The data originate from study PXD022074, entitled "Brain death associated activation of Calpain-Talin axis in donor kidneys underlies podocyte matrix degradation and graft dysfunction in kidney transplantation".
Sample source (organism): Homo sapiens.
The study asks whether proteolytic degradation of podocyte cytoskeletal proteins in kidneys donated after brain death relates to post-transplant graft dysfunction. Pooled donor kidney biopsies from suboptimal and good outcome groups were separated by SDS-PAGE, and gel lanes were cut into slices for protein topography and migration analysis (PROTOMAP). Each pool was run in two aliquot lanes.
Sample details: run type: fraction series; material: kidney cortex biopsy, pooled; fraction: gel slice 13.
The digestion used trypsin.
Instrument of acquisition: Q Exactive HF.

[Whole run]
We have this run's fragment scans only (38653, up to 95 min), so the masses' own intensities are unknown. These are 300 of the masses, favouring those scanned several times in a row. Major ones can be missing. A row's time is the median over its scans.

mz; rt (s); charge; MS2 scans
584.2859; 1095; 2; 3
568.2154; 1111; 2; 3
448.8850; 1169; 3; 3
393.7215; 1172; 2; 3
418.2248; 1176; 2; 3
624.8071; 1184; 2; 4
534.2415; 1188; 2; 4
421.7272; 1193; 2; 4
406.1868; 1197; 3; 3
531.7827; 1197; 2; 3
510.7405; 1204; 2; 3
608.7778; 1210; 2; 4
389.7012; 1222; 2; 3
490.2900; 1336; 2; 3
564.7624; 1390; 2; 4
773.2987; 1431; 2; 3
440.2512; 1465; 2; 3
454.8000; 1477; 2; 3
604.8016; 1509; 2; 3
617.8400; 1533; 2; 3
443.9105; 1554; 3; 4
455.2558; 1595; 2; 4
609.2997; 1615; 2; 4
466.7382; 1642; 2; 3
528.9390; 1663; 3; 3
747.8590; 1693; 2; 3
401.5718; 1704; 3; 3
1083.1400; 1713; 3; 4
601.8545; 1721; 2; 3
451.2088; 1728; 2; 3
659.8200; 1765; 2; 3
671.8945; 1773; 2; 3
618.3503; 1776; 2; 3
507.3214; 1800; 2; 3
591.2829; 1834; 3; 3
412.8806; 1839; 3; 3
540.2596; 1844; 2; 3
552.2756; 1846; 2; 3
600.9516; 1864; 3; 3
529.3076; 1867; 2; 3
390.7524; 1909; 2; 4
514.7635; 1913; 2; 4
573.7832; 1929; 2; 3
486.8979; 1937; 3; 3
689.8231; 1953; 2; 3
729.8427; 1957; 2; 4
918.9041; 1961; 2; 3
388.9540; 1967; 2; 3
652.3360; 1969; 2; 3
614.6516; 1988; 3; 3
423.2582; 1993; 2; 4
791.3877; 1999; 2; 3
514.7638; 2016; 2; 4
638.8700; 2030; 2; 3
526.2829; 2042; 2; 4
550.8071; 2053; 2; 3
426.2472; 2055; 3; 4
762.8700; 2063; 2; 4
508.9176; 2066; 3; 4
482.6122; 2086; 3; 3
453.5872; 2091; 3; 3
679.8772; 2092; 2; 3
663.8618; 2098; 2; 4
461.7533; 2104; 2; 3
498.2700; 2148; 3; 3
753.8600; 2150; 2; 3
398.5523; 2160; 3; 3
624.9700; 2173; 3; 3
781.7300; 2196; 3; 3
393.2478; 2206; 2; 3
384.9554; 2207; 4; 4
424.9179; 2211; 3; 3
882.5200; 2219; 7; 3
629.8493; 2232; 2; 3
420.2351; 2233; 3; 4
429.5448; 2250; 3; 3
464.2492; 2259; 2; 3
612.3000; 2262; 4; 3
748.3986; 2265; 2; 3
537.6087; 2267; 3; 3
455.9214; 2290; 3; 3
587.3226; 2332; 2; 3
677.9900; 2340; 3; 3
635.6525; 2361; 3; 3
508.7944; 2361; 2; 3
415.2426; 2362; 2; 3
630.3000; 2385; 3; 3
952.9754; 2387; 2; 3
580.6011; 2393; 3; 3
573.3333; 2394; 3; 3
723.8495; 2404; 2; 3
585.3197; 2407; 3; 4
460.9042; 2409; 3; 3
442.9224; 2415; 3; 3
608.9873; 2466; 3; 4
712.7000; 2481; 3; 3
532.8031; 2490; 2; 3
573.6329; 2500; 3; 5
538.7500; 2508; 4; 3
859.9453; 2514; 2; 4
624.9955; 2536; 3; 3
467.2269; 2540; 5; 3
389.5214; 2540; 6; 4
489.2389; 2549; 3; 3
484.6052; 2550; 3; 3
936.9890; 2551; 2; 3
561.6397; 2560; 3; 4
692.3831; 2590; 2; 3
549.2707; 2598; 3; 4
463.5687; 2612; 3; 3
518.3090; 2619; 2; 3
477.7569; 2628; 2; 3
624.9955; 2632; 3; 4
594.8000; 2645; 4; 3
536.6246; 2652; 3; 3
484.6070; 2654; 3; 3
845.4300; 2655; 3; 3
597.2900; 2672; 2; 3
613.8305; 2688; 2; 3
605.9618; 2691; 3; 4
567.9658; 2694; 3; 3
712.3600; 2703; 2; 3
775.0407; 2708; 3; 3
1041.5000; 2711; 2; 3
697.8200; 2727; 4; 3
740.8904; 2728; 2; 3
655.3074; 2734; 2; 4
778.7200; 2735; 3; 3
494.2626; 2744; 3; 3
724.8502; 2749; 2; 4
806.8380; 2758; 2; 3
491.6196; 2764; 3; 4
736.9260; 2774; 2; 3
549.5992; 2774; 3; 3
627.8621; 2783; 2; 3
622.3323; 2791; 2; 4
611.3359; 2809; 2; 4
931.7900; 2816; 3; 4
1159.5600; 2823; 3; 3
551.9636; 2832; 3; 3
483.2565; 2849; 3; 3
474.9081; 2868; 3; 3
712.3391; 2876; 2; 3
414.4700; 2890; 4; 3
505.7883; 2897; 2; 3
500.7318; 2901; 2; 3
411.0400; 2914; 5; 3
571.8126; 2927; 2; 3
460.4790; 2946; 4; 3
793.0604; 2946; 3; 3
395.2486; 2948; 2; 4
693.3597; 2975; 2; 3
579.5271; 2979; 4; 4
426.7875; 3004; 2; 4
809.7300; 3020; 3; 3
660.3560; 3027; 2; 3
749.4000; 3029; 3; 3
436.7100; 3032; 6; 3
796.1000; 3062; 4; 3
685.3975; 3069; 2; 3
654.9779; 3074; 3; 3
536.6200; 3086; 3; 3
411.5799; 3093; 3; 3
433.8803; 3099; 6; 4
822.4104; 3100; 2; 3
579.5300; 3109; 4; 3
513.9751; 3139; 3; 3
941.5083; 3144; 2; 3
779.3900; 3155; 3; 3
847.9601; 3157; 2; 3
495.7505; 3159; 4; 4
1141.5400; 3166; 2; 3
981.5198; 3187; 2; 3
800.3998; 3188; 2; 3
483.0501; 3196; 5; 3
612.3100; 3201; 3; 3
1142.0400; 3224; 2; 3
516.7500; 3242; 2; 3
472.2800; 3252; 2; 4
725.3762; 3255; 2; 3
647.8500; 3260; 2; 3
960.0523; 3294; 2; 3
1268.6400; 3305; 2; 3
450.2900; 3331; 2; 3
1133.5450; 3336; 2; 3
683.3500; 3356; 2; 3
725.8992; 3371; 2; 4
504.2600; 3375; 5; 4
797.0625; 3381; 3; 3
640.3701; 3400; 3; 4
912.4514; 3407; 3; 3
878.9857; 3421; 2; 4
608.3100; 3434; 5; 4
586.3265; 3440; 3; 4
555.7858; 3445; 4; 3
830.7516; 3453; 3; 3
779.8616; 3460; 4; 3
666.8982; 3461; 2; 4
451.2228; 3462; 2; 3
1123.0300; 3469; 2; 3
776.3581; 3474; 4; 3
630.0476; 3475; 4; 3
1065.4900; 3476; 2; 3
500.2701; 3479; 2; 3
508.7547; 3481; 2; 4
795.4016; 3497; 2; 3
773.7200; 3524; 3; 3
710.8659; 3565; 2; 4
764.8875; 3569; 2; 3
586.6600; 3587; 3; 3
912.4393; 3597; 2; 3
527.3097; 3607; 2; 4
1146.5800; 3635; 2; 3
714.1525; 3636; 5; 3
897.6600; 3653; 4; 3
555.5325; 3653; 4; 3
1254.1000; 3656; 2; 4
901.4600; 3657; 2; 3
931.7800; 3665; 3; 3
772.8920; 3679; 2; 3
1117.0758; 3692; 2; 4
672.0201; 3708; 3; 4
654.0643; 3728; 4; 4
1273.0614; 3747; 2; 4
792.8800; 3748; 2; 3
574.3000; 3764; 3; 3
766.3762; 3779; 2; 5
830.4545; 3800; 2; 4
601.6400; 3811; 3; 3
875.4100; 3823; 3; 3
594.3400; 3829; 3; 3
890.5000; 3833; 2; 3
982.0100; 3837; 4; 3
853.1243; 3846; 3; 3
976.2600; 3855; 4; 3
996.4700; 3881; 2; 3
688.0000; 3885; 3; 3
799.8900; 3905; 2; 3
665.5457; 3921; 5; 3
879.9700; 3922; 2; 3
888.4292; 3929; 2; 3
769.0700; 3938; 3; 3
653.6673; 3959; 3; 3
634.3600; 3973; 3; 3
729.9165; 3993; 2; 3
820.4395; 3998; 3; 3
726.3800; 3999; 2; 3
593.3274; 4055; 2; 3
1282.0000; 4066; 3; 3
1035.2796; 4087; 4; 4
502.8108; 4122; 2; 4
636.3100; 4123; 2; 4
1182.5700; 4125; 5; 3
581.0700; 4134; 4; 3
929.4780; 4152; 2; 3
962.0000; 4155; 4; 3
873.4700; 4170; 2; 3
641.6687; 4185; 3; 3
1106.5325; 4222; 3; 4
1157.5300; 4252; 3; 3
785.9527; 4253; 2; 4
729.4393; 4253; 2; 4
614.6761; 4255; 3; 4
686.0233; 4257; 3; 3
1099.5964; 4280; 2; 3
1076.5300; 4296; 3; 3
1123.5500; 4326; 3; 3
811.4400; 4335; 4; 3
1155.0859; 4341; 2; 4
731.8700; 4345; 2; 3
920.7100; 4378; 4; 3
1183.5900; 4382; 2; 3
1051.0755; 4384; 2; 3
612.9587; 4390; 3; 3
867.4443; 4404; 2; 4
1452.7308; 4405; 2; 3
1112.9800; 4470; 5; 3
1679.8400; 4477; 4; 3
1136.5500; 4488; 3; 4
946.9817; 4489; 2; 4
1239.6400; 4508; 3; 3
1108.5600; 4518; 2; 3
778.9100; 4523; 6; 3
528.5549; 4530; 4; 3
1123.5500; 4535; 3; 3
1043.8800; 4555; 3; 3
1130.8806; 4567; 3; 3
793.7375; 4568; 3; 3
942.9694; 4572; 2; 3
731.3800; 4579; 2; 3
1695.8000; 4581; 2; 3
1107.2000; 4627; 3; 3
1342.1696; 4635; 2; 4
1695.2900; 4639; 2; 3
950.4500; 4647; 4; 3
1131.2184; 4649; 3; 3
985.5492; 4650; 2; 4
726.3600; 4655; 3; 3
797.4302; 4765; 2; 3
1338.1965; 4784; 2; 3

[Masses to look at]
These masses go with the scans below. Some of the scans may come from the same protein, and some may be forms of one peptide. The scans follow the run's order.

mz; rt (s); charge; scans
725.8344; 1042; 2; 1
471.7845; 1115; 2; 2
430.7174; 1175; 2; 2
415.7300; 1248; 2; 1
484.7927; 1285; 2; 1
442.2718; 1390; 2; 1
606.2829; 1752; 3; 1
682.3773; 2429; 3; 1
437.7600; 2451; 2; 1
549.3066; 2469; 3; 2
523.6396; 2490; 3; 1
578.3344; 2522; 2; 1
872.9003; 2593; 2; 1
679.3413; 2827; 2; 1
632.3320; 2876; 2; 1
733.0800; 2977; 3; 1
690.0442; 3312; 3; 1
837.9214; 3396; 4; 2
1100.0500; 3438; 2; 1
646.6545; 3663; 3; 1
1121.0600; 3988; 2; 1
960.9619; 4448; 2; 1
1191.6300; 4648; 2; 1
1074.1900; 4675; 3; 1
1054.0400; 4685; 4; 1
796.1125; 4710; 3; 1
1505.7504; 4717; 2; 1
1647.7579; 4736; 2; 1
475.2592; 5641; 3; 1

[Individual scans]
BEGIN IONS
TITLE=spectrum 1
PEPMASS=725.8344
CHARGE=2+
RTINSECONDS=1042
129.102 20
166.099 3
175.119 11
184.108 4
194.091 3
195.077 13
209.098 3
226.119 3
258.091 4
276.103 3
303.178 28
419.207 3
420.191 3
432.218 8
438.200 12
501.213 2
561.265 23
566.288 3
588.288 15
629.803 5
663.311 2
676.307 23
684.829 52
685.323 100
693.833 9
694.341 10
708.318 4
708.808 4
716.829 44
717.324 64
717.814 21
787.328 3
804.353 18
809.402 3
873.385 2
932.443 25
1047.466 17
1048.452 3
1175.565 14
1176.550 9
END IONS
Interpreted peaks:
* 175.12 = y1
* 303.18 = y2
* 432.22 = y3
* 561.27 = y4
* 804.35 = y6
* 932.44 = y7
* 1047.47 = y8
* 1175.57 = y9
* 588.29 = y9^2
* 276.10 = b2
* 787.33 = y6-NH3
* 258.09 = b2-H2O
* 501.21 = b4-H2O
* 873.39 = b7-NH3
* 693.83 = precursor-CH4SO^2
* 716.83 = precursor-H2O^2
* 717.32 = precursor-NH3^2
* 694.34 = precursor-CH4SO^2 isotope
Suggested sequence: QM(+15.99)KDKQDEEQR, secure, 99%
Protein: Calreticulin (CALR, P27797)

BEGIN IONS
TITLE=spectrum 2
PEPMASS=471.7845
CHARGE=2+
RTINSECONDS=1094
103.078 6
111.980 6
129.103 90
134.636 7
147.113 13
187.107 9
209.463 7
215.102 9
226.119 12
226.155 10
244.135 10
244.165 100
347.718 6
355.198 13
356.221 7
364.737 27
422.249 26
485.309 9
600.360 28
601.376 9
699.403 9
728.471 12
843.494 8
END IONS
Interpreted peaks:
* 147.11 = y1
* 244.17 = y2
* 728.47 = y6
* 364.74 = y6^2
* 843.49 = y7
* 422.25 = y7^2
* 215.10 = b2
* 699.40 = b6
* 129.10 = y1-H2O
* 226.16 = y2-H2O
* 355.20 = y3-H2O
* 356.22 = y6-NH3^2
* 187.11 = a2
* 485.31 = internal-KKVE
Suggested sequence: VDKKVEPK, secure, 99%
Protein: Immunoglobulin gamma-1 heavy chain (P0DOX5) (or a close relative)

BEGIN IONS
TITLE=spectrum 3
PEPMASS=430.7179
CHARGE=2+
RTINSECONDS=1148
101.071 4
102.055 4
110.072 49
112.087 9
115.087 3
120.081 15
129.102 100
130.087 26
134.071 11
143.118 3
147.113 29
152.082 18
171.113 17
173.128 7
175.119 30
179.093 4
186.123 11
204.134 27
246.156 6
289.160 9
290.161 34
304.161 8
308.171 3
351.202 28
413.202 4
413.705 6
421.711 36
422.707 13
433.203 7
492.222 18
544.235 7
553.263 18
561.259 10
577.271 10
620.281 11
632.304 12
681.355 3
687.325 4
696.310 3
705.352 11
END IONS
Interpreted peaks:
* 147.11 = y1
* 204.13 = y2
* 351.20 = y3
* 553.26 = y5
* 681.36 = y6
* 308.17 = b2
* 129.10 = y1-H2O
* 130.09 = y1-NH3
* 186.12 = y2-H2O
* 290.16 = b2-H2O
* 492.22 = b4-H2O
* 696.31 = b6-H2O
* 152.08 = a1
* 421.71 = precursor-H2O^2
* 110.07 = H immonium
* 120.08 = F immonium
Suggested sequence: (+42.01)-HKSDFGK, probable, 90%
Protein: Calreticulin (CALR, P27797)

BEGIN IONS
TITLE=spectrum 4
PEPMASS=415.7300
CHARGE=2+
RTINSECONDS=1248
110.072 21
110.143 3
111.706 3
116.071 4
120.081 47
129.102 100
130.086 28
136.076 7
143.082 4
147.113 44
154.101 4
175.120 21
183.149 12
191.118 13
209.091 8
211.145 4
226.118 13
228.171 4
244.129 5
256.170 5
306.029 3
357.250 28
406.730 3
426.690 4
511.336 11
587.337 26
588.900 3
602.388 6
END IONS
Interpreted peaks: none made
Suggested sequence: no peptide assigned

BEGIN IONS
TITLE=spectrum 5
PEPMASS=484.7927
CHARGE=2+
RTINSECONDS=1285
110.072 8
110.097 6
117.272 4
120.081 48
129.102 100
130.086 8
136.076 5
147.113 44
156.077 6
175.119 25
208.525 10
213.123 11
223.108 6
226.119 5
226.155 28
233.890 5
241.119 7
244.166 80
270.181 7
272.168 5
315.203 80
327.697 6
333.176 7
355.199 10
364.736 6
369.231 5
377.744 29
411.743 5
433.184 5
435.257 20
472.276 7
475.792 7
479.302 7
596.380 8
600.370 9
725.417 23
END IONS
Compared with scan 2, this peptide measures about 26.02 Da heavier. Recurring here: scan 2's y1, y2 and y6^2. Shifted by that mass: scan 2's b2 to 241.12, b6 to 725.42.
Interpreted peaks:
* 147.11 = y1
* 244.17 = y2
* 472.28 = y4
* 600.37 = y5
* 364.74 = y6^2
* 241.12 = b2
* 596.38 = b5
* 725.42 = b6
* 411.74 = b7^2
* 129.10 = y1-H2O
* 130.09 = y1-NH3
* 226.16 = y2-H2O
* 355.20 = y3-H2O
* 223.11 = b2-H2O
* 479.30 = b4-H2O
* 213.12 = a2
* 475.79 = precursor-H2O^2
Suggested sequence: (+26.02)-VDKKVEPK, favoured, 70%; alternatively something else, outside chance, 30%
Protein: Immunoglobulin gamma-1 heavy chain (P0DOX5) (or a close relative), if the peptide is right

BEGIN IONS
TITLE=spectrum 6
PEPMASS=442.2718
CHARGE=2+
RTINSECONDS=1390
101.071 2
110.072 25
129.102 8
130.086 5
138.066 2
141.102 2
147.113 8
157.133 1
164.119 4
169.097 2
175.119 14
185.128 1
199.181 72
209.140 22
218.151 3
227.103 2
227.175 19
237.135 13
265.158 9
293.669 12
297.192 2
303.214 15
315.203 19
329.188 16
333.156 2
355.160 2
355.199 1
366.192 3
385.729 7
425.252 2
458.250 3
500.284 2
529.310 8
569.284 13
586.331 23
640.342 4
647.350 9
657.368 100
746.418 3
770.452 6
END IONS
Interpreted peaks:
* 175.12 = y1
* 303.21 = y2
* 529.31 = y4
* 265.16 = y4^2
* 586.33 = y5
* 293.67 = y5^2
* 657.37 = y6
* 329.19 = y6^2
* 770.45 = y7
* 385.73 = y7^2
* 227.18 = b2
* 640.34 = y6-NH3
* 199.18 = a2
* 157.13 = internal-IA-CO
* 185.13 = internal-IA
* 227.10 = internal-PE
* 355.16 = internal-AGPE
* 355.20 = internal-PEK
Suggested sequence: LIAGPEKR, secure, 99%
Protein: Nicotinate phosphoribosyltransferase (NAPRT, Q6XQN6)
Looks chimeric with: HVFGQPAK (2+, m/z 442.24): y1 147.11, y2 218.15, b2 237.14, y3 315.20, y5 500.28, b5 569.28, y6 647.35, y7 746.42

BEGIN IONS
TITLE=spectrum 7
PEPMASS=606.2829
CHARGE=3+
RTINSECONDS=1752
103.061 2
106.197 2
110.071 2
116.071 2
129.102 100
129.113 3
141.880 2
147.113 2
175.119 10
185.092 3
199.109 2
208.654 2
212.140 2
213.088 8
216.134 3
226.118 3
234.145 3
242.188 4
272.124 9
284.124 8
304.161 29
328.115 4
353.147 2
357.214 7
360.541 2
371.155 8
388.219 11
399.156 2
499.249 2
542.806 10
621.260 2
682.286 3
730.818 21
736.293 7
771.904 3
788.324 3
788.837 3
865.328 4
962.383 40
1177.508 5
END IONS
Interpreted peaks:
* 175.12 = y1
* 304.16 = y2
* 621.26 = y4
* 736.29 = y5
* 865.33 = y6
* 962.38 = y7
* 1177.51 = y9
* 682.29 = y11^2
* 730.82 = y12^2
* 788.32 = y13^2
* 242.19 = b2
* 357.21 = b3
* 284.12 = internal-PDA
* 328.12 = internal-DPD
* 371.16 = internal-PDAS
* 499.25 = internal-PDASK
* 129.11 = R immonium
Suggested sequence: IKDPDASKPEDW(+15.99)DER, favoured, 75%; alternatively something else, outside chance, 25%
Protein: Calreticulin (CALR, P27797), if the peptide is right

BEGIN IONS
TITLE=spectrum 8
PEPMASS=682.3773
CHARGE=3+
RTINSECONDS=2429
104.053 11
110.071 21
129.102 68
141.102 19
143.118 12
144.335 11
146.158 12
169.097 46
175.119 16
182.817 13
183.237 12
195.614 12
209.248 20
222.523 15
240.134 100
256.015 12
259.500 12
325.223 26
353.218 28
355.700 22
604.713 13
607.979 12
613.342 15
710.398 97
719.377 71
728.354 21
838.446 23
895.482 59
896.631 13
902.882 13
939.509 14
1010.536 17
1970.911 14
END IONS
Interpreted peaks:
* 175.12 = y1
* 613.34 = y7
* 710.40 = y8
* 355.70 = y8^2
* 838.45 = y10
* 939.51 = y11
* 1010.54 = y12
* 719.38 = y16^2
* 895.48 = y20^2
* 353.22 = b4
* 325.22 = a4
* 141.10 = internal-PA-CO
* 169.10 = internal-PA
* 240.13 = internal-PAA
Suggested sequence: AAIPAALPSDKATGAPGAGPGVR, probable, 90%
Protein: Sterol 26-hydroxylase, mitochondrial (CYP27A1, Q02318)

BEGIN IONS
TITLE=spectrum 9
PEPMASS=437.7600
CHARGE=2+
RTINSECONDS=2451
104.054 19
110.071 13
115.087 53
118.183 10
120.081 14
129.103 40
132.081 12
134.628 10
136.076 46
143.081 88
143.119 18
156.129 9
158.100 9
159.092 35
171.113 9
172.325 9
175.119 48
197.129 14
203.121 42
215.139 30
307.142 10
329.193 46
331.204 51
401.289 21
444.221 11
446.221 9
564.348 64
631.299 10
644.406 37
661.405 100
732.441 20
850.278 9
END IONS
Interpreted peaks:
* 175.12 = y1
* 401.29 = y3
* 564.35 = y4
* 661.41 = y5
* 331.20 = y5^2
* 732.44 = y6
* 143.08 = b2
* 115.09 = a2
* 136.08 = Y immonium
Suggested sequence: AAAPYLLR, secure, 99%
Protein: Transmembrane protein 102 (TMEM102, Q8N9M5)

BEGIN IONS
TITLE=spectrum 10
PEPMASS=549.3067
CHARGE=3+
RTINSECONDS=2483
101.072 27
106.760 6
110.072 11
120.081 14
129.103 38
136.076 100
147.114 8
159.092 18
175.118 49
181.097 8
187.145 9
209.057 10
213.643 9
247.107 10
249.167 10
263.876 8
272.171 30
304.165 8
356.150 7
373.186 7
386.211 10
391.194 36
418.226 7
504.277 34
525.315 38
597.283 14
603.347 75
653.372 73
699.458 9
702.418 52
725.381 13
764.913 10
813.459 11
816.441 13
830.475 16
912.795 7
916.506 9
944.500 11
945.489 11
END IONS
Interpreted peaks:
* 175.12 = y1
* 304.17 = y2
* 391.19 = y3
* 504.28 = y4
* 603.35 = y5
* 702.42 = y6
* 830.48 = y7
* 525.32 = b5
* 653.37 = b6
* 816.44 = b7
* 944.50 = b8
* 373.19 = y3-H2O
* 813.46 = y7-NH3
* 916.51 = a8
* 101.07 = Q immonium
* 136.08 = Y immonium
Suggested sequence: LRSPAQYQVVLSER, secure, 99%
Protein: Nicotinate phosphoribosyltransferase (NAPRT, Q6XQN6)

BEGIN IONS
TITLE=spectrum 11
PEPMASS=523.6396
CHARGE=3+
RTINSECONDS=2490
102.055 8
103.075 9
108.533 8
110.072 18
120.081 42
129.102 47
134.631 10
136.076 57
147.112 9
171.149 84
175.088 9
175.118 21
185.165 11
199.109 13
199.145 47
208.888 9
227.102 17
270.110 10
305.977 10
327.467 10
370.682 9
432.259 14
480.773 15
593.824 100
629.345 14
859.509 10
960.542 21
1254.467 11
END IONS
Interpreted peaks:
* 175.12 = y1
* 432.26 = y4
* 859.51 = y8
* 960.54 = y9
* 480.77 = y9^2
* 593.82 = y11^2
* 629.35 = y12^2
* 199.15 = b2
* 171.15 = a2
* 199.11 = internal-PE-CO
* 227.10 = internal-PE
* 102.06 = E immonium
Suggested sequence: VVLAPETGELKSVAR, secure, 99%
Protein: Sterol 26-hydroxylase, mitochondrial (CYP27A1, Q02318)

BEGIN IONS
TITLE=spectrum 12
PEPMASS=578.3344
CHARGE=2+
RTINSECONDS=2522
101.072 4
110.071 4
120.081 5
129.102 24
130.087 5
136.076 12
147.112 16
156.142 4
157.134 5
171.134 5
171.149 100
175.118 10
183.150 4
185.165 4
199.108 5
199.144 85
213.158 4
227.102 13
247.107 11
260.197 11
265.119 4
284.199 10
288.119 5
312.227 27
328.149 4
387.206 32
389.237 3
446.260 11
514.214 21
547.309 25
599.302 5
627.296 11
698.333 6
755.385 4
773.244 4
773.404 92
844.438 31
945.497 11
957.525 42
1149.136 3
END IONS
Compared with scan 11, the neutral mass is about 413.24 Da lighter. Recurring here: scan 11's b2. Moved by the same mass, divided by the ion's charge: that scan's y8 to 446.26 (y4 here), y9 to 547.31 (y5 here), y11^2 to 387.21 (y7^2 here).
Interpreted peaks:
* 147.11 = y1
* 260.20 = y2
* 389.24 = y3
* 446.26 = y4
* 547.31 = y5
* 773.40 = y7
* 387.21 = y7^2
* 844.44 = y8
* 957.53 = y9
* 199.14 = b2
* 312.23 = b3
* 129.10 = y1-H2O
* 130.09 = y1-NH3
* 755.39 = y7-H2O
* 171.15 = a2
* 185.17 = internal-VL-CO
* 199.11 = internal-PE-CO
* 213.16 = internal-VL
* 227.10 = internal-PE
* 284.20 = internal-VLA
* 288.12 = internal-ETG
* 328.15 = internal-PET
* 514.21 = internal-PETGE
* 627.30 = internal-PETGEL
Suggested sequence: VVLAPETGELK, secure, 99%
Protein: Sterol 26-hydroxylase, mitochondrial (CYP27A1, Q02318)

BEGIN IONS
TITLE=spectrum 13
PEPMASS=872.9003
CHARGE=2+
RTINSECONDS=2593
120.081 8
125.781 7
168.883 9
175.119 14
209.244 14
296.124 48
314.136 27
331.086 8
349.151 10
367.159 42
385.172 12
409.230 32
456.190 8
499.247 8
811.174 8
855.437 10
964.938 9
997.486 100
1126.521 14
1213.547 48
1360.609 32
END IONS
Interpreted peaks:
* 175.12 = y1
* 409.23 = y3
* 997.49 = y8
* 499.25 = y8^2
* 1126.52 = y9
* 1213.55 = y10
* 1360.61 = y11
* 314.14 = b3
* 385.17 = b4
* 296.12 = b3-H2O
* 367.16 = b4-H2O
* 120.08 = F immonium
Suggested sequence: DPTAFSEPESFQPHR, secure, 99%
Protein: Sterol 26-hydroxylase, mitochondrial (CYP27A1, Q02318)

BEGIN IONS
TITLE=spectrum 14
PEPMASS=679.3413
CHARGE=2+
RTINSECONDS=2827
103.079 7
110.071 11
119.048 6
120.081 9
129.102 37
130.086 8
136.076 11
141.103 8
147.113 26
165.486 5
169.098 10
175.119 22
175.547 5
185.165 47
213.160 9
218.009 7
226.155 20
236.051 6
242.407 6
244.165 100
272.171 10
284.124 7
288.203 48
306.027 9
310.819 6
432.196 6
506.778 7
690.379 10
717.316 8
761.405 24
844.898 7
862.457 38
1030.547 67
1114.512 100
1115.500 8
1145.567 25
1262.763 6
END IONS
Interpreted peaks: none made
Suggested sequence: unassigned

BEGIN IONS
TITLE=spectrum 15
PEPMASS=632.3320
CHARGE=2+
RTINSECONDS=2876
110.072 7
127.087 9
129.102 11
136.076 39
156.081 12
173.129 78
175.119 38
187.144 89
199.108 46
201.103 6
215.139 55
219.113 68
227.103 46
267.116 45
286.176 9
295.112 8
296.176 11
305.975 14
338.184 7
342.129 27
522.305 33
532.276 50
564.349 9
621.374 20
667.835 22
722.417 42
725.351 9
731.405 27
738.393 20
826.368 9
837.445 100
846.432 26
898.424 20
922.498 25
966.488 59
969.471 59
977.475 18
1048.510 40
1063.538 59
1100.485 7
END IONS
Interpreted peaks:
* 175.12 = y1
* 522.31 = y4
* 621.37 = y5
* 722.42 = y6
* 837.45 = y7
* 966.49 = y8
* 1063.54 = y9
* 532.28 = y9^2
* 173.13 = a2
* 342.13 = internal-PED
Suggested sequence: SIPEDTVTFVR, secure, 99%
Protein: Sterol 26-hydroxylase, mitochondrial (CYP27A1, Q02318)

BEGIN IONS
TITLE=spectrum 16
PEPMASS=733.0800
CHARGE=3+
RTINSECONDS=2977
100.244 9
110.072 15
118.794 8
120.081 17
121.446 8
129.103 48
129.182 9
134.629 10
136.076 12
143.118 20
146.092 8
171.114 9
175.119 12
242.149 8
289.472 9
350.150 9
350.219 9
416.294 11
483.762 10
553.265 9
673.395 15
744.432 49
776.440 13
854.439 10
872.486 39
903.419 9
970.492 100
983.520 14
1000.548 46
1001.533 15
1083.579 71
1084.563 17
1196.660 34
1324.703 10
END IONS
Interpreted peaks:
* 416.29 = y3
* 673.40 = y5
* 744.43 = y6
* 872.49 = y7
* 1000.55 = y8
* 171.11 = b2
* 970.49 = b10
* 1083.58 = b11
* 1196.66 = b12
* 1324.70 = b13
* 129.10 = y1-H2O
* 983.52 = y8-NH3
* 143.12 = a2
* 242.15 = internal-LQ
Suggested sequence: AVGVRLDSGDLLQQAQEIRK at M+1, probable, 90%
Protein: Nicotinate phosphoribosyltransferase (NAPRT, Q6XQN6)

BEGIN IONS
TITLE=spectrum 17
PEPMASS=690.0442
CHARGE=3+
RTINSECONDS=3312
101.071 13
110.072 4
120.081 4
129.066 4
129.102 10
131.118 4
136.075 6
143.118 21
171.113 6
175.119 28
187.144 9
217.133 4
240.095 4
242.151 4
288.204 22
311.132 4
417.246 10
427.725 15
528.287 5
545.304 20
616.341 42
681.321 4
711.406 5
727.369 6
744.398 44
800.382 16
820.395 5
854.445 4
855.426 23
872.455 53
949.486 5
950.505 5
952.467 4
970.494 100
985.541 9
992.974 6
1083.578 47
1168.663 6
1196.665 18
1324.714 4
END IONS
Interpreted peaks:
* 175.12 = y1
* 288.20 = y2
* 417.25 = y3
* 545.30 = y4
* 616.34 = y5
* 744.40 = y6
* 872.46 = y7
* 985.54 = y8
* 171.11 = b2
* 970.49 = b10
* 1083.58 = b11
* 1196.67 = b12
* 1324.71 = b13
* 727.37 = y6-NH3
* 854.45 = y7-H2O
* 855.43 = y7-NH3
* 427.73 = y7-H2O^2
* 143.12 = a2
* 1168.66 = a12
* 242.15 = internal-LQ
* 101.07 = Q immonium
Suggested sequence: AVGVRLDSGDLLQQAQEIR, secure, 99%
Protein: Nicotinate phosphoribosyltransferase (NAPRT, Q6XQN6)

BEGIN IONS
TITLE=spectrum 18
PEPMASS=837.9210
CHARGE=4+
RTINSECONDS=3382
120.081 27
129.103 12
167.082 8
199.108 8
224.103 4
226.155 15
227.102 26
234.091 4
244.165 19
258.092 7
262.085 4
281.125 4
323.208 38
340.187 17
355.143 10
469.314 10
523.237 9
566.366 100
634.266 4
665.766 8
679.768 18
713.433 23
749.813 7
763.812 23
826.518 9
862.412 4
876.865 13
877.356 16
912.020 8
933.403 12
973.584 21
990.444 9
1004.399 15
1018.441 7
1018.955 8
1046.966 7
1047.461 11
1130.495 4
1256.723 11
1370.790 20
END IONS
Interpreted peaks:
* 244.17 = y2
* 469.31 = y4
* 566.37 = y5
* 713.43 = y6
* 826.52 = y7
* 973.58 = y8
* 1256.72 = y11
* 1370.79 = y13
* 912.02 = y17^2
* 262.09 = b2
* 1004.40 = b8
* 679.77 = b11^2
* 763.81 = b13^2
* 876.87 = b15^2
* 933.40 = b16^2
* 1046.97 = b19^2
* 129.10 = y1-H2O
* 226.16 = y2-H2O
* 1130.50 = b21-NH3^2
* 234.09 = a2
* 199.11 = internal-PE-CO
* 227.10 = internal-PE
* 258.09 = internal-C(+57.02)P
* 323.21 = internal-PPK
* 340.19 = internal-PEL
* 355.14 = internal-C(+57.02)PP
* 120.08 = F immonium
* 1047.46 = b19^2 isotope
Suggested sequence: SC(+71.04)DKTHTC(+57.02)PPC(+57.02)PAPELLGGPSVFLFPPKPK, favoured, 75%; alternatively something else, outside chance, 25%
Protein: Immunoglobulin gamma-1 heavy chain (P0DOX5) (or a close relative), if the peptide is right

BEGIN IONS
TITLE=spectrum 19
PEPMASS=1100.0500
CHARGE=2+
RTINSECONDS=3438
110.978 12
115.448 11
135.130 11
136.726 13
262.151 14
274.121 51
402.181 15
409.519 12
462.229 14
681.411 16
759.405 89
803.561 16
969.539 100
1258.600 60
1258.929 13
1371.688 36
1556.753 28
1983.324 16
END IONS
Interpreted peaks:
* 262.15 = y2
* 462.23 = y4
* 759.41 = y7
* 969.54 = y9
* 1258.60 = y11
* 1371.69 = y12
* 1556.75 = y14
* 274.12 = b2
* 402.18 = internal-C(+57.02)LQ
Suggested sequence: LC(+57.02)LQQGQLC(+57.02)EPLPSLAESR, probable, 90%
Protein: Nicotinate phosphoribosyltransferase (NAPRT, Q6XQN6)

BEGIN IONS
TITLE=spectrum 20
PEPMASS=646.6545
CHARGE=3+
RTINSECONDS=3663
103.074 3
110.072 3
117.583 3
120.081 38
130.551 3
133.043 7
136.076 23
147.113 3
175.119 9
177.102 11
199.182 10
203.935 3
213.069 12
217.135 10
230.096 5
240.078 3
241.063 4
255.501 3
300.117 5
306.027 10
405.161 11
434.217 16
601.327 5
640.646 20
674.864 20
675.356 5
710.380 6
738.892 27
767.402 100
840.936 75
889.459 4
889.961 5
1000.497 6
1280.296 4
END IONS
Interpreted peaks:
* 175.12 = y1
* 434.22 = y3
* 601.33 = y11^2
* 674.86 = y12^2
* 710.38 = y13^2
* 738.89 = y14^2
* 767.40 = y15^2
* 840.94 = y16^2
* 889.46 = y17^2
* 405.16 = b3
* 1000.50 = y9-NH3
* 240.08 = b2-H2O
* 133.04 = a1
* 230.10 = a2
* 640.65 = precursor-H2O^3
* 120.08 = F immonium
* 889.96 = y17^2 isotope
Suggested sequence: C(+57.02)PFGGAFALAAGLRDC(+57.02)VR, secure, 99%
Protein: Nicotinate phosphoribosyltransferase (NAPRT, Q6XQN6)

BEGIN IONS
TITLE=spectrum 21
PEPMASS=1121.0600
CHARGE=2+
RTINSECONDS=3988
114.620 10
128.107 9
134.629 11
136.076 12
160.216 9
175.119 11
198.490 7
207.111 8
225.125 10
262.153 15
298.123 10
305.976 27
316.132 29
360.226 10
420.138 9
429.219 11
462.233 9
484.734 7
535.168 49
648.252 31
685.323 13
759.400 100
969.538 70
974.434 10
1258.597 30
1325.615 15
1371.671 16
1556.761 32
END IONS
Against scan 19, the neutral mass is about 42.02 Da heavier. Shared peaks include scan 19's y2, y4, y7, y9, y11, y12 and y14. Moved by the same mass: scan 19's b2 to 316.13.
Interpreted peaks:
* 175.12 = y1
* 262.15 = y2
* 462.23 = y4
* 759.40 = y7
* 969.54 = y9
* 1258.60 = y11
* 1371.67 = y12
* 1556.76 = y14
* 316.13 = b2
* 429.22 = b3
* 685.32 = b5
* 298.12 = b2-H2O
* 128.11 = a1
Suggested sequence: (+42.01)-LC(+57.02)LQQGQLC(+57.02)EPLPSLAESR, probable, 85%; alternatively something else, outside chance, 15%
Protein: Nicotinate phosphoribosyltransferase (NAPRT, Q6XQN6)

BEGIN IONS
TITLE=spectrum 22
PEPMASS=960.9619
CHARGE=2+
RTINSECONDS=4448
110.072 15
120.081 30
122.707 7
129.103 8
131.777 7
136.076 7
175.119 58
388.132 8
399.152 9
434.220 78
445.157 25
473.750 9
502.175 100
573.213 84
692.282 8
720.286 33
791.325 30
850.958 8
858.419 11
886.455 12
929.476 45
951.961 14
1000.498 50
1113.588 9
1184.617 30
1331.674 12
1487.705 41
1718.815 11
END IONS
Interpreted peaks:
* 175.12 = y1
* 434.22 = y3
* 388.13 = b3
* 445.16 = b4
* 502.18 = b5
* 573.21 = b6
* 720.29 = b7
* 791.33 = b8
* 1487.71 = b15
* 858.42 = y7-NH3
* 929.48 = y8-NH3
* 1000.50 = y9-NH3
* 1113.59 = y10-NH3
* 1184.62 = y11-NH3
* 1331.67 = y12-NH3
* 692.28 = a7
* 951.96 = precursor-H2O^2
* 120.08 = F immonium
Suggested sequence: C(+39.99)PFGGAFALAAGLRDC(+57.02)VR, uncertain, 40%; alternatively something else, uncertain, 60%
Protein: Nicotinate phosphoribosyltransferase (NAPRT, Q6XQN6), if the peptide is right

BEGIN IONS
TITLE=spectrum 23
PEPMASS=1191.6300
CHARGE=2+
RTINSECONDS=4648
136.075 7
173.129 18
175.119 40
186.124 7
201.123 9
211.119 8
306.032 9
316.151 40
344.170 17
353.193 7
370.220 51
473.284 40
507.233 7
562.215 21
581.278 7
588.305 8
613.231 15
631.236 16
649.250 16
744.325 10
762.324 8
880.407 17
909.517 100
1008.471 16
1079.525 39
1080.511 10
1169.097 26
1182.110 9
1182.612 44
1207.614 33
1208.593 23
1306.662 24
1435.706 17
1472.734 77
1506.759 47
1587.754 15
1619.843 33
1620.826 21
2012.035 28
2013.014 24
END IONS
Interpreted peaks:
* 175.12 = y1
* 581.28 = y4
* 1472.73 = y12
* 1587.75 = y13
* 2012.04 = y17
* 370.22 = b4
* 909.52 = b9
* 344.17 = y2-NH3
* 507.23 = y3-NH3
* 353.19 = b4-NH3
* 186.12 = a3
* 1182.11 = precursor-H2O^2
* 1182.61 = precursor-NH3^2
* 136.08 = Y immonium
Suggested sequence: AAARPLLTDLYQATMALGYWR at M+1, probable, 90%
Protein: Nicotinate phosphoribosyltransferase (NAPRT, Q6XQN6)

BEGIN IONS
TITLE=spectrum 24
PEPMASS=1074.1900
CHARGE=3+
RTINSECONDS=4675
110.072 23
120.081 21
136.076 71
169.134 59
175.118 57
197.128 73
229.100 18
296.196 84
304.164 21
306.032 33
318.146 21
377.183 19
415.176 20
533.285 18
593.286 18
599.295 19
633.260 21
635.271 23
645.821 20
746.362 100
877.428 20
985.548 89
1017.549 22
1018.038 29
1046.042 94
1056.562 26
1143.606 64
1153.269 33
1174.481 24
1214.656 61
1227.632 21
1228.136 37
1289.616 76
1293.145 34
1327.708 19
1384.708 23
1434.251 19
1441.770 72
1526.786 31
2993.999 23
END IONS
Interpreted peaks:
* 175.12 = y1
* 533.29 = y4
* 985.55 = y8
* 1143.61 = y10
* 1214.66 = y11
* 1441.77 = y13
* 1017.55 = y18^2
* 1046.04 = y19^2
* 1227.63 = y22^2
* 1293.15 = y23^2
* 318.15 = b3
* 635.27 = b5
* 229.10 = internal-PM
* 415.18 = internal-PMW
* 593.29 = internal-PQMHV
* 110.07 = H immonium
* 136.08 = Y immonium
* 1228.14 = y22^2 isotope
Suggested sequence: YGPMWMSYLGPQMHVNLASAPLLEQVMR at M+1, probable, 90%
Protein: Sterol 26-hydroxylase, mitochondrial (CYP27A1, Q02318)

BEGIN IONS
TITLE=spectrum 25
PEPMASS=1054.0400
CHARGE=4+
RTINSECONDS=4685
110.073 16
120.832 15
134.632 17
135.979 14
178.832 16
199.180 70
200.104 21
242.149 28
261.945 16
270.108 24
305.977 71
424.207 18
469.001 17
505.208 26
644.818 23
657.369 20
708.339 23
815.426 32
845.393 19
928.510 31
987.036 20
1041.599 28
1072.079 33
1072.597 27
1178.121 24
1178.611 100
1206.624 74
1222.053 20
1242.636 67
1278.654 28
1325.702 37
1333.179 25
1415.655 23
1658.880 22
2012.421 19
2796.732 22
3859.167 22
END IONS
Interpreted peaks:
* 657.37 = y6
* 815.43 = y8
* 928.51 = y9
* 1041.60 = y10
* 1325.70 = y12
* 1658.88 = y15
* 987.04 = y18^2
* 1072.08 = y20^2
* 1178.12 = y22^2
* 1206.62 = y23^2
* 1415.66 = b12
* 708.34 = b12^2
* 1333.18 = y26-NH3^2
* 199.18 = a2
* 200.10 = internal-AAG
* 270.11 = internal-GPD
* 110.07 = H immonium
Suggested sequence: LIDEKLEDMEAQLQAAGPDGIQVSGYLHFLLASGQLSPR at M+3, favoured, 70%; alternatively LIDEKLEDMEAQLQ(+0.98)AAGPDGIQVSGYLHFLLASGQLSPR at M+2, outside chance, 20%
A deamidated peptide is hard to tell from a heavier isotope of the unmodified one.
Protein: Sterol 26-hydroxylase, mitochondrial (CYP27A1, Q02318)

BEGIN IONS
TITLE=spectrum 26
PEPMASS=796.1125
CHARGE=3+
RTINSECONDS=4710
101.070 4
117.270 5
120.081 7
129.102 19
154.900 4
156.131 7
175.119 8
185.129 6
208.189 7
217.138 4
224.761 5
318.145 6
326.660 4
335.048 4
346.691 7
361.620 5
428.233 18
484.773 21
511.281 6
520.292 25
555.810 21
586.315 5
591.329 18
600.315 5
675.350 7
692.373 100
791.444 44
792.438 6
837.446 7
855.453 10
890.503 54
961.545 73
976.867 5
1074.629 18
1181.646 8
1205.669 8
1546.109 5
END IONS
Interpreted peaks:
* 175.12 = y1
* 692.37 = y6
* 346.69 = y6^2
* 791.44 = y7
* 890.50 = y8
* 961.55 = y9
* 1074.63 = y10
* 1205.67 = y11
* 855.45 = b9
* 428.23 = b9^2
* 484.77 = b10^2
* 520.29 = b11^2
* 555.81 = b12^2
* 1181.65 = b13
* 591.33 = b13^2
* 675.35 = y6-NH3
* 837.45 = b9-H2O
* 511.28 = b11-H2O^2
* 185.13 = internal-LA
* 318.15 = internal-PGY
Suggested sequence: ELKDAGAGLLAAAMIAVVPGYISR, probable, 90%
Protein: Dolichyl-diphosphooligosaccharide--protein glycosyltransferase subunit STT3A (STT3A, P46977)

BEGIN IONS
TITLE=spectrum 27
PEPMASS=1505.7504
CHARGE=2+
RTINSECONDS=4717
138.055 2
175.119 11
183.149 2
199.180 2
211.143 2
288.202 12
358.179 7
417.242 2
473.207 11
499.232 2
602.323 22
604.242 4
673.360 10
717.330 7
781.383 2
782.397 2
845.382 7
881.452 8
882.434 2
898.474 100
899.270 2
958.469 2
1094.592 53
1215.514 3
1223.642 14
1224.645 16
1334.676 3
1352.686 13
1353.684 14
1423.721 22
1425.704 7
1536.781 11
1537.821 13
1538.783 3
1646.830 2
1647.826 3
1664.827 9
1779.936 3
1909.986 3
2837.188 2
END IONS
Interpreted peaks:
* 175.12 = y1
* 288.20 = y2
* 417.24 = y3
* 602.32 = y5
* 673.36 = y6
* 898.47 = y8
* 1094.59 = y10
* 1223.64 = y11
* 1352.69 = y12
* 1423.72 = y13
* 1536.78 = y14
* 881.45 = y8-NH3
* 1334.68 = y12-H2O
* 1646.83 = y15-H2O
* 1647.83 = y15-NH3
* 199.18 = a2
* 183.15 = internal-PL-CO
* 211.14 = internal-PL
* 358.18 = internal-PLM(+15.99)
* 473.21 = internal-PLM(+15.99)D
* 604.24 = internal-PLM(+15.99)DM
* 717.33 = internal-PLM(+15.99)DML
* 1224.65 = y11 isotope
* 1353.68 = y12 isotope
Suggested sequence: LLGSDGSPLM(+15.99)DMLQLAEEPVPQAGQELR, uncertain, 50%; alternatively LLGSDGSPLMDM(+15.99)LQLAEEPVPQAGQELR, uncertain, 40%
Too few site-determining ions to place the modification firmly.
Protein: Nicotinate phosphoribosyltransferase (NAPRT, Q6XQN6)

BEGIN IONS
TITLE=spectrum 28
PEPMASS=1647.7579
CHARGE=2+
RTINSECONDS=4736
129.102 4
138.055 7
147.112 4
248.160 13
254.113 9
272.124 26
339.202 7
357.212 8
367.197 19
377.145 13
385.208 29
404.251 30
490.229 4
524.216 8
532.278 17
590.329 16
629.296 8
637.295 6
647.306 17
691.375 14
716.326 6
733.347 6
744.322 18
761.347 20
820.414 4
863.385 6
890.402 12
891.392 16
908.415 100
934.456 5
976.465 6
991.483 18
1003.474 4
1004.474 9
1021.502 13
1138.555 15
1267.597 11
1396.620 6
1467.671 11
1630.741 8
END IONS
Interpreted peaks:
* 147.11 = y1
* 248.16 = y2
* 404.25 = y4
* 590.33 = y5
* 691.38 = y6
* 820.41 = y7
* 934.46 = y8
* 991.48 = y9
* 1138.56 = y10
* 1267.60 = y11
* 1396.62 = y12
* 1467.67 = y13
* 1630.74 = y14
* 272.12 = b3
* 385.21 = b4
* 532.28 = b5
* 647.31 = b6
* 761.35 = b7
* 908.42 = b8
* 1021.50 = b9
* 129.10 = y1-H2O
* 254.11 = b3-H2O
* 367.20 = b4-H2O
* 629.30 = b6-H2O
* 744.32 = b7-NH3
* 890.40 = b8-H2O
* 891.39 = b8-NH3
* 1003.47 = b9-H2O
* 1004.47 = b9-NH3
* 357.21 = a4
* 733.35 = a7
* 377.15 = internal-FDN
* 490.23 = internal-IFDN
* 524.22 = internal-FDNF
Suggested sequence: (+26.02)-SGTIFDNFLITNDEAYAEEFGNETWGVTK, probable, 85%; alternatively something else, outside chance, 15%
Protein: Calreticulin (CALR, P27797)

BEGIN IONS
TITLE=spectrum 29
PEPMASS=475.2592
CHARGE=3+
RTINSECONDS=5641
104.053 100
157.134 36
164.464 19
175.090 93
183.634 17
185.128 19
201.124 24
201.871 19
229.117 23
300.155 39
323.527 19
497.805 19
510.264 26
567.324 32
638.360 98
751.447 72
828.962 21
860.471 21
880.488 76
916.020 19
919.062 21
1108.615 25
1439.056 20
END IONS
Interpreted peaks:
* 567.32 = y4
* 638.36 = y5
* 751.45 = y6
* 880.49 = y7
* 175.09 = a2
* 157.13 = internal-AL-CO
* 185.13 = internal-AL
* 201.12 = internal-LD-CO
* 229.12 = internal-LD
* 300.16 = internal-ALD
* 104.05 = M immonium
Suggested sequence: MALDIEIATYRK, uncertain, 45%; alternatively LALDMEIATYRK, uncertain, 45%
Different peptides fit this precursor.
Protein: Vimentin (VIM, P08670) (or a close relative), if the peptide is right

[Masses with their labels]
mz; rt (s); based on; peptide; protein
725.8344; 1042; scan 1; QM(+15.99)KDKQDEEQR; CALR
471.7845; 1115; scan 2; VDKKVEPK; Immunoglobulin gamma-1 heavy chain (P0DOX5) (or a close relative)
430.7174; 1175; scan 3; (+42.01)-HKSDFGK; CALR
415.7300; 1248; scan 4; not assigned; -
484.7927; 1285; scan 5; (+26.02)-VDKKVEPK (uncertain); Immunoglobulin gamma-1 heavy chain (P0DOX5) (or a close relative), if the peptide is right
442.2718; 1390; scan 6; LIAGPEKR; NAPRT
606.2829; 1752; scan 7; IKDPDASKPEDW(+15.99)DER (uncertain); CALR, if the peptide is right
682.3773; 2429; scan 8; AAIPAALPSDKATGAPGAGPGVR; CYP27A1
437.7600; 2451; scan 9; AAAPYLLR; TMEM102
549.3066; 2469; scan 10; LRSPAQYQVVLSER; NAPRT
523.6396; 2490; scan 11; VVLAPETGELKSVAR; CYP27A1
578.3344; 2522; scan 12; VVLAPETGELK; CYP27A1
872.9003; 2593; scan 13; DPTAFSEPESFQPHR; CYP27A1
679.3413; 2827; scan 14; not assigned; -
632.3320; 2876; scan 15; SIPEDTVTFVR; CYP27A1
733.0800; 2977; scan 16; AVGVRLDSGDLLQQAQEIRK at M+1; NAPRT
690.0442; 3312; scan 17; AVGVRLDSGDLLQQAQEIR; NAPRT
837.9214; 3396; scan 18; SC(+71.04)DKTHTC(+57.02)PPC(+57.02)PAPELLGGPSVFLFPPKPK (uncertain); Immunoglobulin gamma-1 heavy chain (P0DOX5) (or a close relative), if the peptide is right
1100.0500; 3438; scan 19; LC(+57.02)LQQGQLC(+57.02)EPLPSLAESR; NAPRT
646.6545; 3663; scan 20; C(+57.02)PFGGAFALAAGLRDC(+57.02)VR; NAPRT
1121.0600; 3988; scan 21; (+42.01)-LC(+57.02)LQQGQLC(+57.02)EPLPSLAESR; NAPRT
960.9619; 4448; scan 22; C(+39.99)PFGGAFALAAGLRDC(+57.02)VR (only a guess); NAPRT, if the peptide is right
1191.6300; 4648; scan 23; AAARPLLTDLYQATMALGYWR at M+1; NAPRT
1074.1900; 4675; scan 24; YGPMWMSYLGPQMHVNLASAPLLEQVMR at M+1; CYP27A1
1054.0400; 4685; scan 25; LIDEKLEDMEAQLQAAGPDGIQVSGYLHFLLASGQLSPR at M+3 (uncertain); CYP27A1
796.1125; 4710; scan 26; ELKDAGAGLLAAAMIAVVPGYISR; STT3A
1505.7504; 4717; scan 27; LLGSDGSPLM(+15.99)DMLQLAEEPVPQAGQELR (site uncertain); NAPRT
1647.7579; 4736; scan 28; (+26.02)-SGTIFDNFLITNDEAYAEEFGNETWGVTK; CALR
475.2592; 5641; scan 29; MALDIEIATYRK (only a guess); VIM (or a close relative), if the peptide is right

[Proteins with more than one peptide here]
- Scans 1, 3 and 28: 3 peptides of Calreticulin (CALR, P27797). These scans cover residues 42-48, 323-351 and 356-366 of its 417 residues. Scan 7 may belong here too.
- Scans 6, 10, 16, 17, 19, 20, 21, 23 and 27: 8 peptides of Nicotinate phosphoribosyltransferase (NAPRT, Q6XQN6). These scans cover residues 11-31, 48-65, 157-164, 314-333, 426-453, 476-494 and 511-524 of its 538 residues. Scan 22 may belong here too.
- Scans 8, 11, 12, 13, 15, 24 and 25: 7 peptides of Sterol 26-hydroxylase, mitochondrial (CYP27A1, Q02318). These scans cover residues 29-51, 92-119, 232-242, 285-323, 434-448 and 499-513 of its 531 residues.